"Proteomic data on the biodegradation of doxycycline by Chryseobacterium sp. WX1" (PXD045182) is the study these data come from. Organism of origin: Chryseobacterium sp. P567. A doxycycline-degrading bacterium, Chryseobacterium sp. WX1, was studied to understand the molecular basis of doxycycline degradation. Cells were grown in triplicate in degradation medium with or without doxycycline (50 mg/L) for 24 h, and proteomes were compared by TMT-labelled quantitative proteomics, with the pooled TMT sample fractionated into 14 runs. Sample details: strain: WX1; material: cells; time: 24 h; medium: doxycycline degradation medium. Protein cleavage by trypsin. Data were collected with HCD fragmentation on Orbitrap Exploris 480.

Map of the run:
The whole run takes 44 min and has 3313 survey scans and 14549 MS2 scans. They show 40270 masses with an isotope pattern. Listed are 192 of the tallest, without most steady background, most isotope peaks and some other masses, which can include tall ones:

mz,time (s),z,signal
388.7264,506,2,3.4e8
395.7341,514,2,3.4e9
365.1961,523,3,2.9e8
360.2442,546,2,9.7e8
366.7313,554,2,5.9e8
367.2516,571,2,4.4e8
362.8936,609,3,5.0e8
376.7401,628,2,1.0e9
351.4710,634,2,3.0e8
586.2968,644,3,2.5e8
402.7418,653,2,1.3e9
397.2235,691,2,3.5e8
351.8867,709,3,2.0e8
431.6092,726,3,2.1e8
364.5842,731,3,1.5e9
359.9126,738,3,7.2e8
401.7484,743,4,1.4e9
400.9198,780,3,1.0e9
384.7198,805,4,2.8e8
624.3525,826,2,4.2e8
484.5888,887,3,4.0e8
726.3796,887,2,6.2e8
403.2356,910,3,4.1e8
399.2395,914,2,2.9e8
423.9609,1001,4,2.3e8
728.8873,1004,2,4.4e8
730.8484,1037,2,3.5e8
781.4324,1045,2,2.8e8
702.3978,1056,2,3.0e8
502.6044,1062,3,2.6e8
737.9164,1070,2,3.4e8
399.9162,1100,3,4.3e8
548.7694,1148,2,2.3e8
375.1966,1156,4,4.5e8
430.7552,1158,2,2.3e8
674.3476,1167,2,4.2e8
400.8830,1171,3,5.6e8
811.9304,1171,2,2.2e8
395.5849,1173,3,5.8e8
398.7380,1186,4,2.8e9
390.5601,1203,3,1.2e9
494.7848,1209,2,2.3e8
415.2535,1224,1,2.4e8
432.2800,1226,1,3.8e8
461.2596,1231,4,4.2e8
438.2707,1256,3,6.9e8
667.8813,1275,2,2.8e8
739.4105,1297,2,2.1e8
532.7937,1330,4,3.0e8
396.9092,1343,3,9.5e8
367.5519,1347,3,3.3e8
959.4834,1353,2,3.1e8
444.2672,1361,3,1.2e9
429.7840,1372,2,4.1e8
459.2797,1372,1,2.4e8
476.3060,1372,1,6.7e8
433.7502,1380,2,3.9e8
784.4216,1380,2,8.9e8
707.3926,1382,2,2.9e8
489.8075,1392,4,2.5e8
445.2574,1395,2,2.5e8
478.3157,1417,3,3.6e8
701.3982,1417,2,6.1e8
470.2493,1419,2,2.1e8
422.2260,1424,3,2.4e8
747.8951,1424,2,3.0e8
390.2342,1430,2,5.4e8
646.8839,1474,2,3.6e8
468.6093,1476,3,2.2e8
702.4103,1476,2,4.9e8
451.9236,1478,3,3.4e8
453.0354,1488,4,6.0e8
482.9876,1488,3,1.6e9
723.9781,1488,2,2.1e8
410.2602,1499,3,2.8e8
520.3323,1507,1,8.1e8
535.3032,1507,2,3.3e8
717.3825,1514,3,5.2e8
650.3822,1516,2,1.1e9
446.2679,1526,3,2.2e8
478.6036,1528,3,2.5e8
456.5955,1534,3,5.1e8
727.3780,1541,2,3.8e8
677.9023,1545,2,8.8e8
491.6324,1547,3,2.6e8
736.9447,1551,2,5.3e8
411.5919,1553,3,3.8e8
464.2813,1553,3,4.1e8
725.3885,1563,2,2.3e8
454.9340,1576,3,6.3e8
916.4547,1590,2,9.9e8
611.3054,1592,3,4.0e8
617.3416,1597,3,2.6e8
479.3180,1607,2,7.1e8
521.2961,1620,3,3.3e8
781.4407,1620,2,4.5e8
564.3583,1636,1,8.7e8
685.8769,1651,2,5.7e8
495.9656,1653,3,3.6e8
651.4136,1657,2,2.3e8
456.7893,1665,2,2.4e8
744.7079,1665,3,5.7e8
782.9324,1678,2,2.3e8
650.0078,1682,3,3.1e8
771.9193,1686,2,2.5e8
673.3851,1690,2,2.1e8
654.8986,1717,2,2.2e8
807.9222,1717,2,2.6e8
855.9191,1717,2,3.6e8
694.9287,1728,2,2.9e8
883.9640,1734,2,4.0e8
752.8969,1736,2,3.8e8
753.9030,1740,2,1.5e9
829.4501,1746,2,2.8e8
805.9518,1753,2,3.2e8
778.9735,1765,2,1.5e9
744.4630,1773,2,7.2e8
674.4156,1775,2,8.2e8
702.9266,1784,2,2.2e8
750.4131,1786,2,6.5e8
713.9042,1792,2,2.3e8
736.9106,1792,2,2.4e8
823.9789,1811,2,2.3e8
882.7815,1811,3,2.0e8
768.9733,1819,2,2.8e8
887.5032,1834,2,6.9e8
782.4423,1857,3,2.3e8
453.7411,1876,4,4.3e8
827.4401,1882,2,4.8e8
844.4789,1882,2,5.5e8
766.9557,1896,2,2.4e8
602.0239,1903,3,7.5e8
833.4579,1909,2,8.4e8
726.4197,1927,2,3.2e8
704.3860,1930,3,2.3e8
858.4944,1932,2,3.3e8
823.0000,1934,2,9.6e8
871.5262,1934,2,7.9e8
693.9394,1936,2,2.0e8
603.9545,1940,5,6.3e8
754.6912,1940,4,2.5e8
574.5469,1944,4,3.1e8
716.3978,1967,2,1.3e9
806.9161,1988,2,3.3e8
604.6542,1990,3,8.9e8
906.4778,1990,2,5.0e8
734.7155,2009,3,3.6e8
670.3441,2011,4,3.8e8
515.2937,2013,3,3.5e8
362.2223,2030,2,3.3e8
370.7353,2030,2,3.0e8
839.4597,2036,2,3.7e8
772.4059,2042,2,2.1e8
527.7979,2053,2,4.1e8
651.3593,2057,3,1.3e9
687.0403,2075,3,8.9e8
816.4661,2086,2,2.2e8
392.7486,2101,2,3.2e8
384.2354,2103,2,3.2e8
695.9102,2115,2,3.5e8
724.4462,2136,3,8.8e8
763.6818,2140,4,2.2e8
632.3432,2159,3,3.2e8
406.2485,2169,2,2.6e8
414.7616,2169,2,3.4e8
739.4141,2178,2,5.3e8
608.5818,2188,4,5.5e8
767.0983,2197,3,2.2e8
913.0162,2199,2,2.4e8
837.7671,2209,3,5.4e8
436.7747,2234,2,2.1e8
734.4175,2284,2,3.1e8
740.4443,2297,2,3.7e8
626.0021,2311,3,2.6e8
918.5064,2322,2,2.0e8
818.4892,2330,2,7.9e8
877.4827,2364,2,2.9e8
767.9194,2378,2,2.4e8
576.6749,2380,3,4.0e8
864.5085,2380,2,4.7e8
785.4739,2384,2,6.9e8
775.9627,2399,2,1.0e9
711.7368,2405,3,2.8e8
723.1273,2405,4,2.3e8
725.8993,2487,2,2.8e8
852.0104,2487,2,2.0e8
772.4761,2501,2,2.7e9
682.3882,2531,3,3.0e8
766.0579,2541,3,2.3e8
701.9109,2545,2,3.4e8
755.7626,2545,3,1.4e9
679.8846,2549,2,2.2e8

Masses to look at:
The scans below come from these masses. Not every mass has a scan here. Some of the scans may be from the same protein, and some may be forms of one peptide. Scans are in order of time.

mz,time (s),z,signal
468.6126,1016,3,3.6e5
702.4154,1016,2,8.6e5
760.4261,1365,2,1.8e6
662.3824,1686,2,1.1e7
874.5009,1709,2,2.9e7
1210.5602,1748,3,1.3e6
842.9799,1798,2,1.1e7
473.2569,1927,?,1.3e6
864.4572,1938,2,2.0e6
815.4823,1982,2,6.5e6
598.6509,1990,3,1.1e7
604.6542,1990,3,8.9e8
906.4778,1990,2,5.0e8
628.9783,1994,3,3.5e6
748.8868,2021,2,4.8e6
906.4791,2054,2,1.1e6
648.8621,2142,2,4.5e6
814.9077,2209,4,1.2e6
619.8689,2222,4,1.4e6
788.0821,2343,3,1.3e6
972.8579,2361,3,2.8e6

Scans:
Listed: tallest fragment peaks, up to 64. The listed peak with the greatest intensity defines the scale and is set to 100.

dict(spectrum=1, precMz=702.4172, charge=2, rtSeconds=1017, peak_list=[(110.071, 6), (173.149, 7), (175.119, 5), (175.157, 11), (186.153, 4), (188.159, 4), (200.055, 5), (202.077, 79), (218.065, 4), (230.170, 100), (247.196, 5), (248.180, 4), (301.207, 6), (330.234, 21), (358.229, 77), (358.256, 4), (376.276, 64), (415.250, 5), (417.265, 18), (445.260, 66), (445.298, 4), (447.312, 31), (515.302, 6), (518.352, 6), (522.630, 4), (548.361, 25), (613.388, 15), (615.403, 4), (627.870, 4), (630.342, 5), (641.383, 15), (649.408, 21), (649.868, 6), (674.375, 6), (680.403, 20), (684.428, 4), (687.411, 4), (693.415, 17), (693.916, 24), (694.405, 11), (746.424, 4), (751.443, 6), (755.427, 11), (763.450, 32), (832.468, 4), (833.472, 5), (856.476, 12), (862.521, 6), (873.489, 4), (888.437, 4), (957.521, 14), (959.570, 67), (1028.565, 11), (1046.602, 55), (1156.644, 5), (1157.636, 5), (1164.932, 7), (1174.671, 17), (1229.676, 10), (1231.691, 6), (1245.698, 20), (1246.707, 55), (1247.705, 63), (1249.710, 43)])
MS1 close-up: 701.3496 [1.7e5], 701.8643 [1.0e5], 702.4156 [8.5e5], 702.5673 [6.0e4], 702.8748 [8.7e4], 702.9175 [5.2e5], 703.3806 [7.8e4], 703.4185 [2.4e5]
Fragment ions:
* 376.276 = y1 +K[TMT6plex]
* 447.312 = y2 +A
* 548.361 = y3 +T
* 649.408 = y4 +T
* 763.450 = y5 +N
* 862.521 = y6 +V
* 959.570 = y7 +P
* 1046.602 = y8 +S
* 358.229 = b1 +[TMT6plex]-Q
* 445.260 = b2 +S
* 641.383 = b4 +PV
* 755.427 = b5 +N
* 856.476 = b6 +T
* 957.521 = b7 +T
* 1028.565 = b8 +A
* 746.424 = y5-17
* 330.234 = a1
* 417.265 = a2
* 613.388 = a4
* 693.415 = p-18^2+
* 230.170 = cleaved tag
* 693.916 = p-18^2+ isotope
Best candidate: [TMT6plex]-QSPVNTTAK[TMT6plex] [99%]

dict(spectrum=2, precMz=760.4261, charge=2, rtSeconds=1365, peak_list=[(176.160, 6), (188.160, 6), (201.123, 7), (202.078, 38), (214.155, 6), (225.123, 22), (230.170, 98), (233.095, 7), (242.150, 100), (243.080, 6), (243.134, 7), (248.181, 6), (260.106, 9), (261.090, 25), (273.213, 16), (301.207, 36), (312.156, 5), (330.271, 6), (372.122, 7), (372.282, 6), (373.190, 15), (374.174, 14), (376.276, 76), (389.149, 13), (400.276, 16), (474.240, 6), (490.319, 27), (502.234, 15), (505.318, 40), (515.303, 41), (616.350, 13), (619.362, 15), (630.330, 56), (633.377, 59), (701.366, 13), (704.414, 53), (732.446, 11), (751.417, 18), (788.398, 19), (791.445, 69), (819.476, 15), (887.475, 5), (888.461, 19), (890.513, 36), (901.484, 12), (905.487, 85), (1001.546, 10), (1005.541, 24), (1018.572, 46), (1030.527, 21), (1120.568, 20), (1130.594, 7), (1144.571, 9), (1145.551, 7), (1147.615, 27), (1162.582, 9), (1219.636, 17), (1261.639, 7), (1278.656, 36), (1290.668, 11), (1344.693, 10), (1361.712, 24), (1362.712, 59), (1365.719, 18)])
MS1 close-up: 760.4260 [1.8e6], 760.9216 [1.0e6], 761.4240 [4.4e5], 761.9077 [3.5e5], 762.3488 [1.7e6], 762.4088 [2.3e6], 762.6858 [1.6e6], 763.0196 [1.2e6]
Fragment ions:
* 376.276 = y1 +K[TMT6plex]
* 490.319 = y2 +N
* 619.362 = y3 +E
* 732.446 = y4 +L
* 819.476 = y5 +S
* 890.513 = y6 +A
* 1005.541 = y7 +D
* 1120.568 = y8 +D
* 1219.636 = y9 +V
* 301.207 = b1 +[TMT6plex]-A
* 400.276 = b2 +V
* 515.303 = b3 +D
* 630.330 = b4 +D
* 701.366 = b5 +A
* 788.398 = b6 +S
* 901.484 = b7 +L
* 1030.527 = b8 +E
* 1144.571 = b9 +N
* 273.213 = a1
* 372.282 = a2
* 751.417 = p-18^2+
* 230.170 = cleaved tag
Best candidate: [TMT6plex]-AVDDASLENK[TMT6plex] [90%]

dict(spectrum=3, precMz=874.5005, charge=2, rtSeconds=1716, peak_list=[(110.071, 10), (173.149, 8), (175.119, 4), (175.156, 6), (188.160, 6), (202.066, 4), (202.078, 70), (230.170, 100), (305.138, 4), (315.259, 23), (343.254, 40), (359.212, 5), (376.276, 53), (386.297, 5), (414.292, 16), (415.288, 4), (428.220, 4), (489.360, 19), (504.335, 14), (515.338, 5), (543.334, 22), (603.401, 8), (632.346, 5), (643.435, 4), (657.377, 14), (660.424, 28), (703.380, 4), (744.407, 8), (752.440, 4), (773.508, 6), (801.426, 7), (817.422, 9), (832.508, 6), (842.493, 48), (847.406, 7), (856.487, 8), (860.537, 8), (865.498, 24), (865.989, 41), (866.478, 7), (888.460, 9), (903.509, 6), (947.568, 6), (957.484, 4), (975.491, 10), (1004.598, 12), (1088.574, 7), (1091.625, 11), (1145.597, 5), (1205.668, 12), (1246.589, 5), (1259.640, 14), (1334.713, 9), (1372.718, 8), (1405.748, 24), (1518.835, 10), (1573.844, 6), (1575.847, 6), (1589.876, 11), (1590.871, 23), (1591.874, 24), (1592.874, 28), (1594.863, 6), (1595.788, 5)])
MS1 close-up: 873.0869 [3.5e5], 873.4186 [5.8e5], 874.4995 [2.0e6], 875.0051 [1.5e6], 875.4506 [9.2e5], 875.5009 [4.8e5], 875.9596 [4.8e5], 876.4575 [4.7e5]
Fragment ions:
* 376.276 = y1 +K[TMT6plex]
* 489.360 = y2 +L
* 603.401 = y3 +N
* 660.424 = y4 +G
* 773.508 = y5 +L
* 860.537 = y6 +S
* 947.568 = y7 +S
* 1004.598 = y8 +G
* 1091.625 = y9 +S
* 1205.668 = y10 +N
* 1334.713 = y11 +E
* 1405.748 = y12 +A
* 703.380 = y12^2+
* 343.254 = b1 +[TMT6plex]-I
* 414.292 = b2 +A
* 543.334 = b3 +E
* 657.377 = b4 +N
* 744.407 = b5 +S
* 801.426 = b6 +G
* 888.460 = b7 +S
* 975.491 = b8 +S
* 1088.574 = b9 +L
* 1145.597 = b10 +G
* 1259.640 = b11 +N
* 1372.718 = b12 +L
* 957.484 = b8-18
* 315.259 = a1
* 386.297 = a2
* 515.338 = a3
* 865.498 = p-18^2+
* 865.989 = p-17^2+
* 230.170 = cleaved tag
Best candidate: [TMT6plex]-IAENSGSSLGNLK[TMT6plex] [99%]

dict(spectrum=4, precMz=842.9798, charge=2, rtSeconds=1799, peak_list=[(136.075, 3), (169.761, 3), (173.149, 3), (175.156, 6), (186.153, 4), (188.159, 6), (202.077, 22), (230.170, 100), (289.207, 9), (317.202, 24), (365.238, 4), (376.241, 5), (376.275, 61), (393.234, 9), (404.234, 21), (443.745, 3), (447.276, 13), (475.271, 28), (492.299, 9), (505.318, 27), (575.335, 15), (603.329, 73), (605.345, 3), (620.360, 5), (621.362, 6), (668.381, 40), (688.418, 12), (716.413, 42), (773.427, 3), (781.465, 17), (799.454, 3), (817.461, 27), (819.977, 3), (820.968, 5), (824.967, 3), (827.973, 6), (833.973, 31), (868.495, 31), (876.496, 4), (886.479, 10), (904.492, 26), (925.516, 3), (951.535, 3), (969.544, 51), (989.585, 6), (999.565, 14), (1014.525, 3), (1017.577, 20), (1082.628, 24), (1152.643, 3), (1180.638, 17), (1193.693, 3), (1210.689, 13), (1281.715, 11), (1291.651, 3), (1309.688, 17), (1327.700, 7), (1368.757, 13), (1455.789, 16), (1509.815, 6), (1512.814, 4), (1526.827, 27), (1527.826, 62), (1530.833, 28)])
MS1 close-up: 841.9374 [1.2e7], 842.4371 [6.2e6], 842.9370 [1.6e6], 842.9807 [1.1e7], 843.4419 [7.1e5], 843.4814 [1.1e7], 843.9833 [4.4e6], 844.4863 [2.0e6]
Fragment ions:
* 376.275 = y1 +K[TMT6plex]
* 505.318 = y2 +E
* 668.381 = y3 +Y
* 781.465 = y4 +L
* 868.495 = y5 +S
* 969.544 = y6 +T
* 1082.628 = y7 +I
* 1210.689 = y8 +Q
* 1281.715 = y9 +A
* 1368.757 = y10 +S
* 317.202 = b1 +[TMT6plex]-S
* 404.234 = b2 +S
* 475.271 = b3 +A
* 603.329 = b4 +Q
* 716.413 = b5 +I
* 817.461 = b6 +T
* 904.492 = b7 +S
* 1017.577 = b8 +L
* 1180.638 = b9 +Y
* 1309.688 = b10 +E
* 951.535 = y6-18
* 799.454 = b6-18
* 886.479 = b7-18
* 999.565 = b8-18
* 289.207 = a1
* 376.241 = a2
* 447.276 = a3
* 575.335 = a4
* 688.418 = a5
* 876.496 = a7
* 989.585 = a8
* 1152.643 = a9
* 833.973 = p-18^2+
* 136.075 = immonium Y
* 230.170 = cleaved tag
Best candidate: [TMT6plex]-SSAQITSLYEK[TMT6plex] [99%]

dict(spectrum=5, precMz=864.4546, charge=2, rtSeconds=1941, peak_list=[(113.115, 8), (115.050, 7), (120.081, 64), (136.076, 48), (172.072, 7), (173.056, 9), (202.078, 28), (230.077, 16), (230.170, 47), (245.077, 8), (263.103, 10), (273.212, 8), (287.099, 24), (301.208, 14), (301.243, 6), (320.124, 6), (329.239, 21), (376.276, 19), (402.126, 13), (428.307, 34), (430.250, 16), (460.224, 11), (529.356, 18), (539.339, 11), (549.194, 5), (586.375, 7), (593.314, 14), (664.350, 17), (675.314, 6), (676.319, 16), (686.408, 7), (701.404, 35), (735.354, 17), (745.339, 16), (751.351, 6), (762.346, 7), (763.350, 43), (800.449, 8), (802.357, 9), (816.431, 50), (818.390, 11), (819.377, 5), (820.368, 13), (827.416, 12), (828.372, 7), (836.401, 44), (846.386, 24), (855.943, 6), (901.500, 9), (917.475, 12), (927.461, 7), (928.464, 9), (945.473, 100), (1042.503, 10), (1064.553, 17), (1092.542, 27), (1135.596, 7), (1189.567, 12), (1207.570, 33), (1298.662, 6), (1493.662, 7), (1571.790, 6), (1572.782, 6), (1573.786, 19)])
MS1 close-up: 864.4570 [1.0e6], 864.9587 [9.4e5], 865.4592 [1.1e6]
Fragment ions:
* 376.276 = y1 +K[TMT6plex]
* 539.339 = y2 +Y
* 686.408 = y3 +F
* 800.449 = y4 +N
* 901.500 = y5 +T
* 1064.553 = y6 +Y
* 1135.596 = y7 +A
* 1298.662 = y8 +Y
* 301.208 = b1 +[TMT6plex]-A
* 430.250 = b2 +E
* 593.314 = b3 +Y
* 664.350 = b4 +A
* 827.416 = b5 +Y
* 928.464 = b6 +T
* 1042.503 = b7 +N
* 1189.567 = b8 +F
* 273.212 = a1
* 855.943 = p-17^2+
* 120.081 = immonium F
* 136.076 = immonium Y
* 230.170 = cleaved tag
Best candidate: [TMT6plex]-AEYAYTNFYK[TMT6plex] [99%]

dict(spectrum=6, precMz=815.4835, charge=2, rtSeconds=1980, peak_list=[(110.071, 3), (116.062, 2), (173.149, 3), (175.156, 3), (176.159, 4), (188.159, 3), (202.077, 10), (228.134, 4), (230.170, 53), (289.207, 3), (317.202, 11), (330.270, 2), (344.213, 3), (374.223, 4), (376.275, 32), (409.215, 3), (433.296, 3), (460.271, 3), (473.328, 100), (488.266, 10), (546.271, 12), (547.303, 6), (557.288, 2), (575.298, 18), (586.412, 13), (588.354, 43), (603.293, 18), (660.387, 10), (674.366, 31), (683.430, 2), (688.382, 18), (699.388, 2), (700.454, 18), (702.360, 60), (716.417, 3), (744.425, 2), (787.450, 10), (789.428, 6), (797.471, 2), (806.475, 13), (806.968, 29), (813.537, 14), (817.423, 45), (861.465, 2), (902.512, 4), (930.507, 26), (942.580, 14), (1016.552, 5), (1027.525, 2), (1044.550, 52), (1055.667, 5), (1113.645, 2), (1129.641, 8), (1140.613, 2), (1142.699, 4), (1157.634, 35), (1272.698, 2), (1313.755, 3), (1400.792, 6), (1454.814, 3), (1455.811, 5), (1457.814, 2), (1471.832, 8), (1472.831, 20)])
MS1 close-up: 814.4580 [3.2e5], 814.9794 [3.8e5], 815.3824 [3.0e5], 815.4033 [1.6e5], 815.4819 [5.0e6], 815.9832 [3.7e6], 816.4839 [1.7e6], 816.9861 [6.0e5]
Fragment ions:
* 376.275 = y1 +K[TMT6plex]
* 473.328 = y2 +P
* 586.412 = y3 +L
* 700.454 = y4 +N
* 813.537 = y5 +I
* 942.580 = y6 +E
* 1055.667 = y7 +I
* 1142.699 = y8 +S
* 1313.755 = y10 +GN
* 317.202 = b1 +[TMT6plex]-S
* 374.223 = b2 +G
* 488.266 = b3 +N
* 575.298 = b4 +S
* 688.382 = b5 +I
* 817.423 = b6 +E
* 930.507 = b7 +I
* 1044.550 = b8 +N
* 1157.634 = b9 +L
* 683.430 = y4-17
* 557.288 = b4-18
* 1027.525 = b8-17
* 1140.613 = b9-17
* 289.207 = a1
* 460.271 = a3
* 547.303 = a4
* 660.387 = a5
* 789.428 = a6
* 902.512 = a7
* 1016.552 = a8
* 1129.641 = a9
* 806.475 = p-18^2+
* 806.968 = p-17^2+
* 228.134 = int(IN)
* 230.170 = cleaved tag
Best candidate: [TMT6plex]-SGNSIEINLPK[TMT6plex] [99%]

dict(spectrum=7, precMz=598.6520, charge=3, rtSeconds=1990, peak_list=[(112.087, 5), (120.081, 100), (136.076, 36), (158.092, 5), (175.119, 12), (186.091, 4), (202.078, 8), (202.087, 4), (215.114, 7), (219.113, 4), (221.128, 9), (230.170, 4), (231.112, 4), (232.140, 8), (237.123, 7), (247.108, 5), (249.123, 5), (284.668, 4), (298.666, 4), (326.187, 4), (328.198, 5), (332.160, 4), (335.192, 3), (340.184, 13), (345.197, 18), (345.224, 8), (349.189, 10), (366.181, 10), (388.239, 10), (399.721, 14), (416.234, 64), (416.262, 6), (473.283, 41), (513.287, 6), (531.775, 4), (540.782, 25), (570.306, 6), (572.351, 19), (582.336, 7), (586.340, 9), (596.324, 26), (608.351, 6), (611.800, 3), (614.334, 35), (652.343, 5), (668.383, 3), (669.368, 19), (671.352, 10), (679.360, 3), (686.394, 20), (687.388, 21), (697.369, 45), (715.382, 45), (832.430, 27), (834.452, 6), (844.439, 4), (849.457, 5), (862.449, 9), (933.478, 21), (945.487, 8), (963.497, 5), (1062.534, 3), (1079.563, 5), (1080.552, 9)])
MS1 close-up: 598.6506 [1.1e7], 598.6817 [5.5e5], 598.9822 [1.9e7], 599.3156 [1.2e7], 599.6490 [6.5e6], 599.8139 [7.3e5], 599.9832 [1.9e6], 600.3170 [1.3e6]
Fragment ions:
* 175.119 = y1 +R
* 232.140 = y2 +G
* 345.224 = y3 +L
* 416.262 = y4 +A
* 473.283 = y5 +G
* 572.351 = y6 +V
* 686.394 = y7 +N
* 849.457 = y8 +Y
* 1079.563 = y10 +FT[Dehydrated]
* 345.197 = b1 +[TMT6plex]-D
* 416.234 = b2 +A
* 513.287 = b3 +P
* 614.334 = b4 +T
* 715.382 = b5 +T
* 862.449 = b6 +F
* 945.487 = b7 +T[Dehydrated]
* 158.092 = y1-17
* 215.114 = y2-17
* 328.198 = y3-17
* 669.368 = y7-17
* 832.430 = y8-17
* 1062.534 = y10-17
* 531.775 = y10-17^2+
* 596.324 = b4-18
* 697.369 = b5-18
* 844.439 = b6-18
* 388.239 = a2
* 586.340 = a4
* 687.388 = a5
* 834.452 = a6
* 219.113 = int(T[Dehydrated]Y-28)
* 221.128 = int(TF-28)
* 231.112 = int(FT[Dehydrated])
* 247.108 = int(T[Dehydrated]Y)
* 249.123 = int(TF)
* 332.160 = int(TFT[Dehydrated])
* 112.087 = immonium R-17
* 120.081 = immonium F
* 136.076 = immonium Y
* 230.170 = cleaved tag
Best candidate: [TMT6plex]-DAPTTFT[Dehydrated]YNVGALGR [75%]; else [TMT6plex]-DAPTT[Dehydrated]FTYNVGALGR [10%]; else another sequence or form [15%]
The peaks do not settle the modification site.

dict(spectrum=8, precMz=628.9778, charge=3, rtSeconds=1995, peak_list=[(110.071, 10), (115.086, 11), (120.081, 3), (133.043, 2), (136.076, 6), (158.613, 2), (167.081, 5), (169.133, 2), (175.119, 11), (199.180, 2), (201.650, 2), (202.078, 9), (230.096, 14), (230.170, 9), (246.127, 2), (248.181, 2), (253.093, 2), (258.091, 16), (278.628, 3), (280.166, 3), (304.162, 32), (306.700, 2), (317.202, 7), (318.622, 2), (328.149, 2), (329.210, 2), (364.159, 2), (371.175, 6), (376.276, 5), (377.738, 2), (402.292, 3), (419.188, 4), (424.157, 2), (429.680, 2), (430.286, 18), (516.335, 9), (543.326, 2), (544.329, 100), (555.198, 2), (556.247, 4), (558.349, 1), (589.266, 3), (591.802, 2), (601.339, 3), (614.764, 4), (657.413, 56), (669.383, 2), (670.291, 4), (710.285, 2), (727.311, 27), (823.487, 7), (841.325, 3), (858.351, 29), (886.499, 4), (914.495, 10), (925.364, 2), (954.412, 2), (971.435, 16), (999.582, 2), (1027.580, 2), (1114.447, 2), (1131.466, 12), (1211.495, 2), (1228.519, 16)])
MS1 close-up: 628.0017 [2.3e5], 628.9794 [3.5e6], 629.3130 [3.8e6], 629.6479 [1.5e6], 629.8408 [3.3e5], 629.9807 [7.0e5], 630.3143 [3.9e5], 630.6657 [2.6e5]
Fragment ions:
* 175.119 = y1 +R
* 304.162 = y2 +E
* 419.188 = y3 +D
* 556.247 = y4 +H
* 278.628 = y4^2+
* 670.291 = y5 +N
* 727.311 = y6 +G
* 364.159 = y6^2+
* 858.351 = y7 +M
* 429.680 = y7^2+
* 971.435 = y8 +L
* 1131.466 = y9 +C[Carbamidomethyl]
* 1228.519 = y10 +P
* 614.764 = y10^2+
* 317.202 = b1 +[TMT6plex]-S
* 430.286 = b2 +L
* 544.329 = b3 +N
* 657.413 = b4 +I
* 914.495 = b6 +PC[Carbamidomethyl]
* 1027.580 = b7 +L
* 710.285 = y6-17
* 841.325 = y7-17
* 954.412 = y8-17
* 1114.447 = y9-17
* 1211.495 = y10-17
* 402.292 = a2
* 516.335 = a3
* 886.499 = a6
* 999.582 = a7
* 230.096 = int(PC[Carbamidomethyl]-28)
* 253.093 = int(HD)
* 258.091 = int(PC[Carbamidomethyl])
* 371.175 = int(IPC[Carbamidomethyl])
* 424.157 = int(GNHD)
* 110.071 = immonium H
* 133.043 = immonium C(cam)
* 230.170 = cleaved tag
Best candidate: [TMT6plex]-SLNIPC[Carbamidomethyl]LMGNHDER [99%]

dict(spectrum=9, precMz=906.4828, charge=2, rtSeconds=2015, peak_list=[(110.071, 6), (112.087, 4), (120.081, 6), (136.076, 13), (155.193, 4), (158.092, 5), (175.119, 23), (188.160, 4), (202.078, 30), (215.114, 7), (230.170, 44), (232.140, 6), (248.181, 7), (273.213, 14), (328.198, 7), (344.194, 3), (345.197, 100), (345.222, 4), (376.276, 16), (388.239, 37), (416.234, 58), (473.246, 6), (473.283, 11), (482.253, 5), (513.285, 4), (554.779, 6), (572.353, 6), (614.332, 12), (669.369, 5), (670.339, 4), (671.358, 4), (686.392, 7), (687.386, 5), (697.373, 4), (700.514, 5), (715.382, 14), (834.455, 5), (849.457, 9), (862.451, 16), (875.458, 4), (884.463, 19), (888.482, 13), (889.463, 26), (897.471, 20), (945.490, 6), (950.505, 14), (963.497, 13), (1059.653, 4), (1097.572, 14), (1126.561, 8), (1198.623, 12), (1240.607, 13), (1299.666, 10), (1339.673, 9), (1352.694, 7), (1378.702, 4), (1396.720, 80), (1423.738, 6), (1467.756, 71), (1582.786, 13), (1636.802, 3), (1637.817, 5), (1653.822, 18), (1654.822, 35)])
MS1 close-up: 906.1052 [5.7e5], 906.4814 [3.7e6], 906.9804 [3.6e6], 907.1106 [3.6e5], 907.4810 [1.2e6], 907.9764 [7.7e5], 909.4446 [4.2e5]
Fragment ions:
* 175.119 = y1 +R
* 232.140 = y2 +G
* 345.222 = y3 +L
* 473.283 = y5 +GA
* 572.353 = y6 +V
* 686.392 = y7 +N
* 849.457 = y8 +Y
* 950.505 = y9 +T
* 1097.572 = y10 +F
* 1198.623 = y11 +T
* 1299.666 = y12 +T
* 345.197 = b1 +[TMT6plex]-D
* 416.234 = b2 +A
* 513.285 = b3 +P
* 614.332 = b4 +T
* 715.382 = b5 +T
* 862.451 = b6 +F
* 963.497 = b7 +T
* 1126.561 = b8 +Y
* 1240.607 = b9 +N
* 1339.673 = b10 +V
* 158.092 = y1-17
* 215.114 = y2-17
* 328.198 = y3-17
* 669.369 = y7-17
* 697.373 = b5-18
* 945.490 = b7-18
* 388.239 = a2
* 687.386 = a5
* 834.455 = a6
* 897.471 = p-18^2+
* 112.087 = immonium R-17
* 120.081 = immonium F
* 136.076 = immonium Y
* 230.170 = cleaved tag
Best candidate: [TMT6plex]-DAPTTFTYNVGALGR [90%]

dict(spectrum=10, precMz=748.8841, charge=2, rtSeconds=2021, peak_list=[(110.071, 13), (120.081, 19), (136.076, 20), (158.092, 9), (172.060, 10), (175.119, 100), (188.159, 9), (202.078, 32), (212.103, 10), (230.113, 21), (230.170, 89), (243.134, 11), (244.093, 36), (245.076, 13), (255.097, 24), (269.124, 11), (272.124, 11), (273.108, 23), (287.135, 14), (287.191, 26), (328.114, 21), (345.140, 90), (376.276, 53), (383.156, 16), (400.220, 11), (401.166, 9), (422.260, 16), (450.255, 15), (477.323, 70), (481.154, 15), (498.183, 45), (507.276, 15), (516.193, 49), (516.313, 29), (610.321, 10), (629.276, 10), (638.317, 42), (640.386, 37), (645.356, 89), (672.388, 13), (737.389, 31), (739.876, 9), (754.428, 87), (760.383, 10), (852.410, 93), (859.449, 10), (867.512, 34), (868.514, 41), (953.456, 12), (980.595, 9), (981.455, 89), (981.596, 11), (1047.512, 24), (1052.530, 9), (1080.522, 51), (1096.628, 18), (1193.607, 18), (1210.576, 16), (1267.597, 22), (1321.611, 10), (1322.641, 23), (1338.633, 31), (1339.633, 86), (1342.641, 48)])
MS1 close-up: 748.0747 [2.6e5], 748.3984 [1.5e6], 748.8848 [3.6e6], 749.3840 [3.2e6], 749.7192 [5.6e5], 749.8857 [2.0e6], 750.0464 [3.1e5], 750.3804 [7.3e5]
Fragment ions:
* 175.119 = y1 +R
* 516.313 = y4 +VLQ[Deamidated]
* 645.356 = y5 +E
* 760.383 = y6 +D
* 859.449 = y7 +V
* 1047.512 = y9 +GM
* 1210.576 = y10 +Y
* 287.191 = b1 +[TMT6plex]-G
* 450.255 = b2 +Y
* 507.276 = b3 +G
* 638.317 = b4 +M
* 737.389 = b5 +V
* 852.410 = b6 +D
* 981.455 = b7 +E
* 1080.522 = b8 +V
* 1193.607 = b9 +L
* 1322.641 = b10 +Q[Deamidated]
* 158.092 = y1-17
* 287.135 = y2-17
* 400.220 = y3-17
* 422.260 = a2
* 610.321 = a4
* 953.456 = a7
* 1052.530 = a8
* 739.876 = p-18^2+
* 136.076 = immonium Y
* 230.170 = cleaved tag
Best candidate: [TMT6plex]-GYGMVDEVLQ[Deamidated]R [99%]

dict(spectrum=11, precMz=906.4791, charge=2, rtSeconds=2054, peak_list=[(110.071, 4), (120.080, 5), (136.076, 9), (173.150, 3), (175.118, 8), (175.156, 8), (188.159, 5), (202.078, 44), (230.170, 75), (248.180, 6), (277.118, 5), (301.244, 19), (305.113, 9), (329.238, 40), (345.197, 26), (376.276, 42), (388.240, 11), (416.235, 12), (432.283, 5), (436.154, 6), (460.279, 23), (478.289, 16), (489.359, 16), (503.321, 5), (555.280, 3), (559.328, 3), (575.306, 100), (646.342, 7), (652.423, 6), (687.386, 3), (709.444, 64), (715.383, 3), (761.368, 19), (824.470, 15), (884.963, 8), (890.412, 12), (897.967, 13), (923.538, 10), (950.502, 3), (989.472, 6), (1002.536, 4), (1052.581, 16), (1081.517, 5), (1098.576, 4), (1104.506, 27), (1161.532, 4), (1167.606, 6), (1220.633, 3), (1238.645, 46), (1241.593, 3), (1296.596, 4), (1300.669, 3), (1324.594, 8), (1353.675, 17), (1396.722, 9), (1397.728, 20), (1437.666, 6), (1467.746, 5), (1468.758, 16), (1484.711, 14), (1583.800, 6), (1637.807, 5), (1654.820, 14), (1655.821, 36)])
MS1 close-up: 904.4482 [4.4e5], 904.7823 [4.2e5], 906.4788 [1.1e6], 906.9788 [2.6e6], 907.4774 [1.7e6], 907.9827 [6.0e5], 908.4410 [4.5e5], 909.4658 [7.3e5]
Fragment ions:
* 376.276 = y1 +K[TMT6plex]
* 489.359 = y2 +L
* 652.423 = y3 +Y
* 709.444 = y4 +G
* 824.470 = y5 +D
* 923.538 = y6 +V
* 1052.581 = y7 +E
* 1167.606 = y8 +D
* 1238.645 = y9 +A
* 329.238 = b1 +[TMT6plex]-V
* 460.279 = b2 +M
* 575.306 = y8-18^2+
* 1220.633 = y9-18
* 301.244 = a1
* 432.283 = a2
* 897.967 = p-17^2+
* 136.076 = immonium Y
* 230.170 = cleaved tag
Best candidate: [TMT6plex]-VMNADEVDGYLK[TMT6plex] [90%]

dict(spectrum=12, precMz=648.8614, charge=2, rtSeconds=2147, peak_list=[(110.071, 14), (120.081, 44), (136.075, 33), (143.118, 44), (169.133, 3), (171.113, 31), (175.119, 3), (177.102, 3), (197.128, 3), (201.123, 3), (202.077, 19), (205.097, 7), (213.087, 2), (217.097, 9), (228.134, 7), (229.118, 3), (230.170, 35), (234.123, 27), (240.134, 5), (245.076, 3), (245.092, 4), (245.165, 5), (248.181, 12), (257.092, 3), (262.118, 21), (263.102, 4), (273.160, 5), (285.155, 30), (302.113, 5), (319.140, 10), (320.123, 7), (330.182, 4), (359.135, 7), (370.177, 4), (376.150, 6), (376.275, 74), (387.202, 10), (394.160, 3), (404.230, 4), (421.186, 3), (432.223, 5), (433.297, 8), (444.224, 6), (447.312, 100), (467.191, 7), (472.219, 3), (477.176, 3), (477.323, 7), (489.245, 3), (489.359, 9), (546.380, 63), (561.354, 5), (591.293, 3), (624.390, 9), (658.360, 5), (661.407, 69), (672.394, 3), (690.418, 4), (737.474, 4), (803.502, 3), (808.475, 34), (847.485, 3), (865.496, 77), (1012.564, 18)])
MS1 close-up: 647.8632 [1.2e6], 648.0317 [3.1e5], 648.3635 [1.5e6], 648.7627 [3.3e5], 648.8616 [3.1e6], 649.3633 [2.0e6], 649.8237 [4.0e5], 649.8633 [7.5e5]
Fragment ions:
* 376.275 = y1 +K[TMT6plex]
* 447.312 = y2 +A
* 546.380 = y3 +V
* 661.407 = y4 +D
* 808.475 = y5 +F
* 865.496 = y6 +G
* 1012.564 = y7 +F
* 171.113 = b2 +GL
* 285.155 = b3 +N
* 432.223 = b4 +F
* 489.245 = b5 +G
* 847.485 = y6-18
* 472.219 = b5-17
* 143.118 = a2
* 404.230 = a4
* 177.102 = int(FG-28)
* 205.097 = int(FG)
* 228.134 = int(LN)
* 234.123 = int(NF-28)
* 262.118 = int(NF)
* 263.102 = int(FD)
* 319.140 = int(NFG)
* 320.123 = int(GFD)
* 467.191 = int(FGFD)
* 120.081 = immonium F
* 230.170 = cleaved tag
Best candidate: GLNFGFDVAK[TMT6plex] [99%]

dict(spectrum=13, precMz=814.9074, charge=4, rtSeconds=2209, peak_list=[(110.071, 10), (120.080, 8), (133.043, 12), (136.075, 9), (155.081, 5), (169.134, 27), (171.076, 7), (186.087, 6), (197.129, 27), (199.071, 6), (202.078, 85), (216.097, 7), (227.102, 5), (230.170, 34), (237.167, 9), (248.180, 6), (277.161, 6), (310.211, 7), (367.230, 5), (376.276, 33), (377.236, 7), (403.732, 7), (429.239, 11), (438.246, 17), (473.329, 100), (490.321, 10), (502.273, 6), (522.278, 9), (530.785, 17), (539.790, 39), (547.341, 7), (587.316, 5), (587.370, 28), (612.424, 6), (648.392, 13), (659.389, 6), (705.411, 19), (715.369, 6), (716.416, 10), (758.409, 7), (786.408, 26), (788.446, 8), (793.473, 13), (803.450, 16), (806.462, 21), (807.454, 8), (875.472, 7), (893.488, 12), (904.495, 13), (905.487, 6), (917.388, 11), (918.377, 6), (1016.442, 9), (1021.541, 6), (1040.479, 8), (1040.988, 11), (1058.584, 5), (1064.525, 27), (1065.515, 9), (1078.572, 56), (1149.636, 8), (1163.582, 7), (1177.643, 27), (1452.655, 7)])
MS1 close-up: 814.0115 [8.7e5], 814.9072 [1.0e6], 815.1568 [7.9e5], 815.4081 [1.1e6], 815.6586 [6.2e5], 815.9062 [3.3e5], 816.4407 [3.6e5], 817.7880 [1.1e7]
Fragment ions:
* 376.276 = y1 +K[TMT6plex]
* 473.329 = y2 +P
* 237.167 = y2^2+
* 587.370 = y3 +N
* 716.416 = y4 +Q[Deamidated]
* 803.450 = y5 +S
* 904.495 = y6 +T
* 1064.525 = y7 +C[Carbamidomethyl]
* 1163.582 = y8 +V
* 1452.655 = y10 +C[Carbamidomethyl]E
* 1040.479 = y16^2+
* 377.236 = b1 +[TMT6plex]-F
* 490.321 = b2 +L
* 547.341 = b3 +G
* 648.392 = b4 +T
* 705.411 = b5 +G
* 806.462 = b6 +T
* 893.488 = b7 +S
* 1021.541 = b8 +Q
* 1078.572 = b9 +G
* 1177.643 = b10 +V
* 786.408 = y5-17
* 788.446 = b6-18
* 875.472 = b7-18
* 1149.636 = a10
* 169.134 = int(VP-28)
* 186.087 = int(QG)
* 197.129 = int(VP)
* 216.097 = int(SQ)
* 310.211 = int(PVI)
* 367.230 = int(PVIG)
* 120.080 = immonium F
* 133.043 = immonium C(cam)
* 230.170 = cleaved tag
* 1040.988 = y16^2+ isotope
Best candidate: [TMT6plex]-FLGTGTSQGVPVIGC[Carbamidomethyl]TC[Carbamidomethyl]EVC[Carbamidomethyl]TSQ[Deamidated]NPK[TMT6plex] [90%]; else [TMT6plex]-FLGTGTSQGVPVIGC[Carbamidomethyl]TC[Carbamidomethyl]EVC[Carbamidomethyl]TSQN[Deamidated]PK[TMT6plex] [5%]
The peaks do not settle the modification site.

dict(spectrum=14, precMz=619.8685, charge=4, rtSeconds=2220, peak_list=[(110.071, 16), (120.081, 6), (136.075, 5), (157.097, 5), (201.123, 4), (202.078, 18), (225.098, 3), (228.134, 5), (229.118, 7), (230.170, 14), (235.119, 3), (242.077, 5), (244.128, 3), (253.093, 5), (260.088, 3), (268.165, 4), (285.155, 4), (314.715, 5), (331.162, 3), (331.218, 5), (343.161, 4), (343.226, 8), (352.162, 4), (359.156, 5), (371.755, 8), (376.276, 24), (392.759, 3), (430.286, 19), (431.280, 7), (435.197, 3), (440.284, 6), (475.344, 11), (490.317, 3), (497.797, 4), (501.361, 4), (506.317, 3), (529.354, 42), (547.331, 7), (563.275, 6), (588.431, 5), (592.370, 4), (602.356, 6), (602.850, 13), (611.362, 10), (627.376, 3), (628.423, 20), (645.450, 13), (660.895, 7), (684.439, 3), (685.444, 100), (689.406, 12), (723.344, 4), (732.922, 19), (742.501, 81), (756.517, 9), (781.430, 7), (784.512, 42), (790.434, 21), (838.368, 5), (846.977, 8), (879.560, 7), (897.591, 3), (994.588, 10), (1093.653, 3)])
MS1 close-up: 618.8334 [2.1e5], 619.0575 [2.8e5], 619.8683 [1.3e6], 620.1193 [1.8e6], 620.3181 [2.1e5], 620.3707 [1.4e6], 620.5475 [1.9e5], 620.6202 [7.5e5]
Fragment ions:
* 376.276 = y1 +K[TMT6plex]
* 475.344 = y2 +V
* 588.431 = y3 +L
* 645.450 = y4 +G
* 742.501 = y5 +P
* 371.755 = y5^2+
* 879.560 = y6 +H
* 440.284 = y6^2+
* 994.588 = y7 +D
* 497.797 = y7^2+
* 1093.653 = y8 +V
* 547.331 = y8^2+
* 611.362 = y9^2+ +Q
* 660.895 = y10^2+ +V
* 689.406 = y11^2+ +G
* 732.922 = y12^2+ +S
* 790.434 = y13^2+ +D
* 846.977 = y14^2+ +L
* 331.218 = b1 +[TMT6plex]-T
* 430.286 = b2 +V
* 529.354 = b3 +V
* 628.423 = b4 +V
* 685.444 = b5 +G
* 784.512 = b6 +V
* 897.591 = b7 +L
* 314.715 = y4-17^2+
* 602.356 = y9-18^2+
* 602.850 = y9-17^2+
* 781.430 = y13-18^2+
* 501.361 = a3
* 756.517 = a6
* 157.097 = int(VG)
* 201.123 = int(LD-28)
* 225.098 = int(DH-28)
* 228.134 = int(VQ)
* 229.118 = int(LD)
* 235.119 = int(HP)
* 242.077 = int(DSG-18)
* 244.128 = int(SGV)
* 253.093 = int(DH)
* 260.088 = int(DSG)
* 268.165 = int(PGL)
* 285.155 = int(GVQ)
* 343.161 = int(QVD)
* 352.162 = int(VDH)
* 359.156 = int(DSGV)
* 110.071 = immonium H
* 230.170 = cleaved tag
Best candidate: [TMT6plex]-TVVVGVLDSGVQVDHPGLVK[TMT6plex] [99%]

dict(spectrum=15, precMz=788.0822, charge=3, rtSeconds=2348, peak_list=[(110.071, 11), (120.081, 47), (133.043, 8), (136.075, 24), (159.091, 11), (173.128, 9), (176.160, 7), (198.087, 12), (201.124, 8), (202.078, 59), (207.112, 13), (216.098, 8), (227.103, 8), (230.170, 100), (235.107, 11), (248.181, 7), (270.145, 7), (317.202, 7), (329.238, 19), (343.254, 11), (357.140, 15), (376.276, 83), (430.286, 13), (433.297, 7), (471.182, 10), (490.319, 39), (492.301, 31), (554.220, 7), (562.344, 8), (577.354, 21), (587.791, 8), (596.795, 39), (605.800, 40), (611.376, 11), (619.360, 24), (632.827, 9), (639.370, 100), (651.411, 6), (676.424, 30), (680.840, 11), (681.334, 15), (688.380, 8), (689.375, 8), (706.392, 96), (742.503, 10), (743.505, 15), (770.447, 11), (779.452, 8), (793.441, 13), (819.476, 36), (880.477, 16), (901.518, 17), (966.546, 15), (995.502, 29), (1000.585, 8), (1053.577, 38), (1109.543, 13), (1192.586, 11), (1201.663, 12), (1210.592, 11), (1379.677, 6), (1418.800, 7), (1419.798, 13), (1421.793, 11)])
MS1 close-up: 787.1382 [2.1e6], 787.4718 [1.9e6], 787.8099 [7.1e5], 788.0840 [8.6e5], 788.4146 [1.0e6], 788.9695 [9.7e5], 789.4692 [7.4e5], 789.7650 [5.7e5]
Fragment ions:
* 376.276 = y1 +K[TMT6plex]
* 490.319 = y2 +N
* 619.360 = y3 +E
* 706.392 = y4 +S
* 819.476 = y5 +I
* 966.546 = y6 +F
* 1053.577 = y7 +S
* 329.238 = b1 +[TMT6plex]-V
* 492.301 = b2 +Y
* 639.370 = b3 +F
* 793.441 = b5 +PG
* 880.477 = b6 +S
* 995.502 = b7 +N[Deamidated]
* 1109.543 = b8 +N
* 1210.592 = b9 +T
* 688.380 = y4-18
* 1192.586 = b9-18
* 1379.677 = b11-17
* 611.376 = a3
* 173.128 = int(TV-28)
* 198.087 = int(NT-18)
* 201.124 = int(TV)
* 207.112 = int(SF-28)
* 216.098 = int(NT)
* 235.107 = int(SF)
* 357.140 = int(PGSN[Deamidated])
* 471.182 = int(PGSN[Deamidated]N)
* 120.081 = immonium F
* 136.075 = immonium Y
* 230.170 = cleaved tag
Best candidate: [TMT6plex]-VYFPGSN[Deamidated]NTVSFISENK[TMT6plex] [95%]

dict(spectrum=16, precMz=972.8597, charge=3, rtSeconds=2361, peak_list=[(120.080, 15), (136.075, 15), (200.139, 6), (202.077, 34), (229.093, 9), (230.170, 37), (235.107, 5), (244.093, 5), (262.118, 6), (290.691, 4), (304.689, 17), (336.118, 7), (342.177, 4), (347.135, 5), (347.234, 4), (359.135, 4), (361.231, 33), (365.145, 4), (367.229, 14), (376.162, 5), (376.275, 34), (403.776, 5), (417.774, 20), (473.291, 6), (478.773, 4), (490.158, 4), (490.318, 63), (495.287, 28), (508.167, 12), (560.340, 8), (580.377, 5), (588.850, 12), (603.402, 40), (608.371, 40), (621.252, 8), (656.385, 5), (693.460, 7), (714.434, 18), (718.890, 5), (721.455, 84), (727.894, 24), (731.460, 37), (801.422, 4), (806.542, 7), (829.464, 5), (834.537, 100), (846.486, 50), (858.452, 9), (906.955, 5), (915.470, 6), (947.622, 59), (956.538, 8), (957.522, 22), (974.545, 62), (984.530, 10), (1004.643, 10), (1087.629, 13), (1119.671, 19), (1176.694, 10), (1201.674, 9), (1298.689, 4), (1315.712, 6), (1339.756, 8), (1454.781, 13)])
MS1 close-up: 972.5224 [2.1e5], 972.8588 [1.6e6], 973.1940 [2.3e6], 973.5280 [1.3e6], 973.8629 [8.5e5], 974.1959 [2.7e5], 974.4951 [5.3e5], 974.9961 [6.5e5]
Fragment ions: nothing assigned
Best candidate: unassigned

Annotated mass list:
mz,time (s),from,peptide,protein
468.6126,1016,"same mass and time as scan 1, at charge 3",[TMT6plex]-QSPVNTTAK[TMT6plex],TlpA family protein disulfide reductase (A0A411DSN1)
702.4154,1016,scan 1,[TMT6plex]-QSPVNTTAK[TMT6plex],TlpA family protein disulfide reductase (A0A411DSN1)
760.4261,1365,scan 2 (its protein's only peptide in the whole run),[TMT6plex]-AVDDASLENK[TMT6plex],Pyridoxal-phosphate dependent enzyme (A0A411DJI8) (rests on one peptide)
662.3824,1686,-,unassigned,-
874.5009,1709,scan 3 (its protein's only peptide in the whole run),[TMT6plex]-IAENSGSSLGNLK[TMT6plex],SIMPL domain-containing protein (A0A411DSE7) (rests on one peptide)
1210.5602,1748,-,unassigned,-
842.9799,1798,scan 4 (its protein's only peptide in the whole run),[TMT6plex]-SSAQITSLYEK[TMT6plex],tRNA-binding protein (A0AAD1DWC5) (rests on one peptide)
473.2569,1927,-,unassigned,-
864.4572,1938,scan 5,[TMT6plex]-AEYAYTNFYK[TMT6plex],Peptidase S8 (A0A411DQV9)
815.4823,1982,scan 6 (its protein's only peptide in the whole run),[TMT6plex]-SGNSIEINLPK[TMT6plex],alpha-L-fucosidase (A0A411DMA7) (rests on one peptide)
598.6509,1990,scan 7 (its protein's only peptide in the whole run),[TMT6plex]-DAPTTFT[Dehydrated]YNVGALGR (site uncertain),Uncharacterized protein (A0A1Z3W4I5) (rests on one peptide)
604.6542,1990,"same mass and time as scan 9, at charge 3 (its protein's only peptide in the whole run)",[TMT6plex]-DAPTTFTYNVGALGR,Uncharacterized protein (A0A1Z3W4I5) (rests on one peptide)
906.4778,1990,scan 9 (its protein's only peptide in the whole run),[TMT6plex]-DAPTTFTYNVGALGR,Uncharacterized protein (A0A1Z3W4I5) (rests on one peptide)
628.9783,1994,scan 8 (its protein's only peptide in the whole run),[TMT6plex]-SLNIPC[Carbamidomethyl]LMGNHDER,Metallophosphoesterase (A0A411DQ94) (rests on one peptide)
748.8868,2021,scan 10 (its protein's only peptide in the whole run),[TMT6plex]-GYGMVDEVLQ[Deamidated]R,clpP (rests on one peptide)
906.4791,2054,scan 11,[TMT6plex]-VMNADEVDGYLK[TMT6plex],DUF4295 domain-containing protein (A0A411DK50)
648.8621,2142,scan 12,GLNFGFDVAK[TMT6plex],rpoA
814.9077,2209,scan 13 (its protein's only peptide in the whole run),[TMT6plex]-FLGTGTSQGVPVIGC[Carbamidomethyl]TC[Carbamidomethyl]EVC[Carbamidomethyl]TSQ[Deamidated]NPK[TMT6plex] (site uncertain),MBL fold metallo-hydrolase (A0AAD0Z0Q2) (rests on one peptide)
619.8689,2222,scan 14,[TMT6plex]-TVVVGVLDSGVQVDHPGLVK[TMT6plex],Peptidase S8 (A0A411DQV9)
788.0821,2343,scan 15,[TMT6plex]-VYFPGSN[Deamidated]NTVSFISENK[TMT6plex],TlpA family protein disulfide reductase (A0A411DSN1)
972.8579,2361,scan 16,unassigned,-

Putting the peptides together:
- Scans 1 and 15: 2 peptides of TlpA family protein disulfide reductase (EU348_20220, A0A411DSN1, Chryseobacterium indologenes). These scans cover residues 72-88 and 307-315 of its 430 residues.
- Scans 5 and 14: 2 peptides of Peptidase S8 (EU348_16830, A0A411DQV9, Chryseobacterium indologenes). These scans cover residues 69-88 and 532-541 of its 560 residues.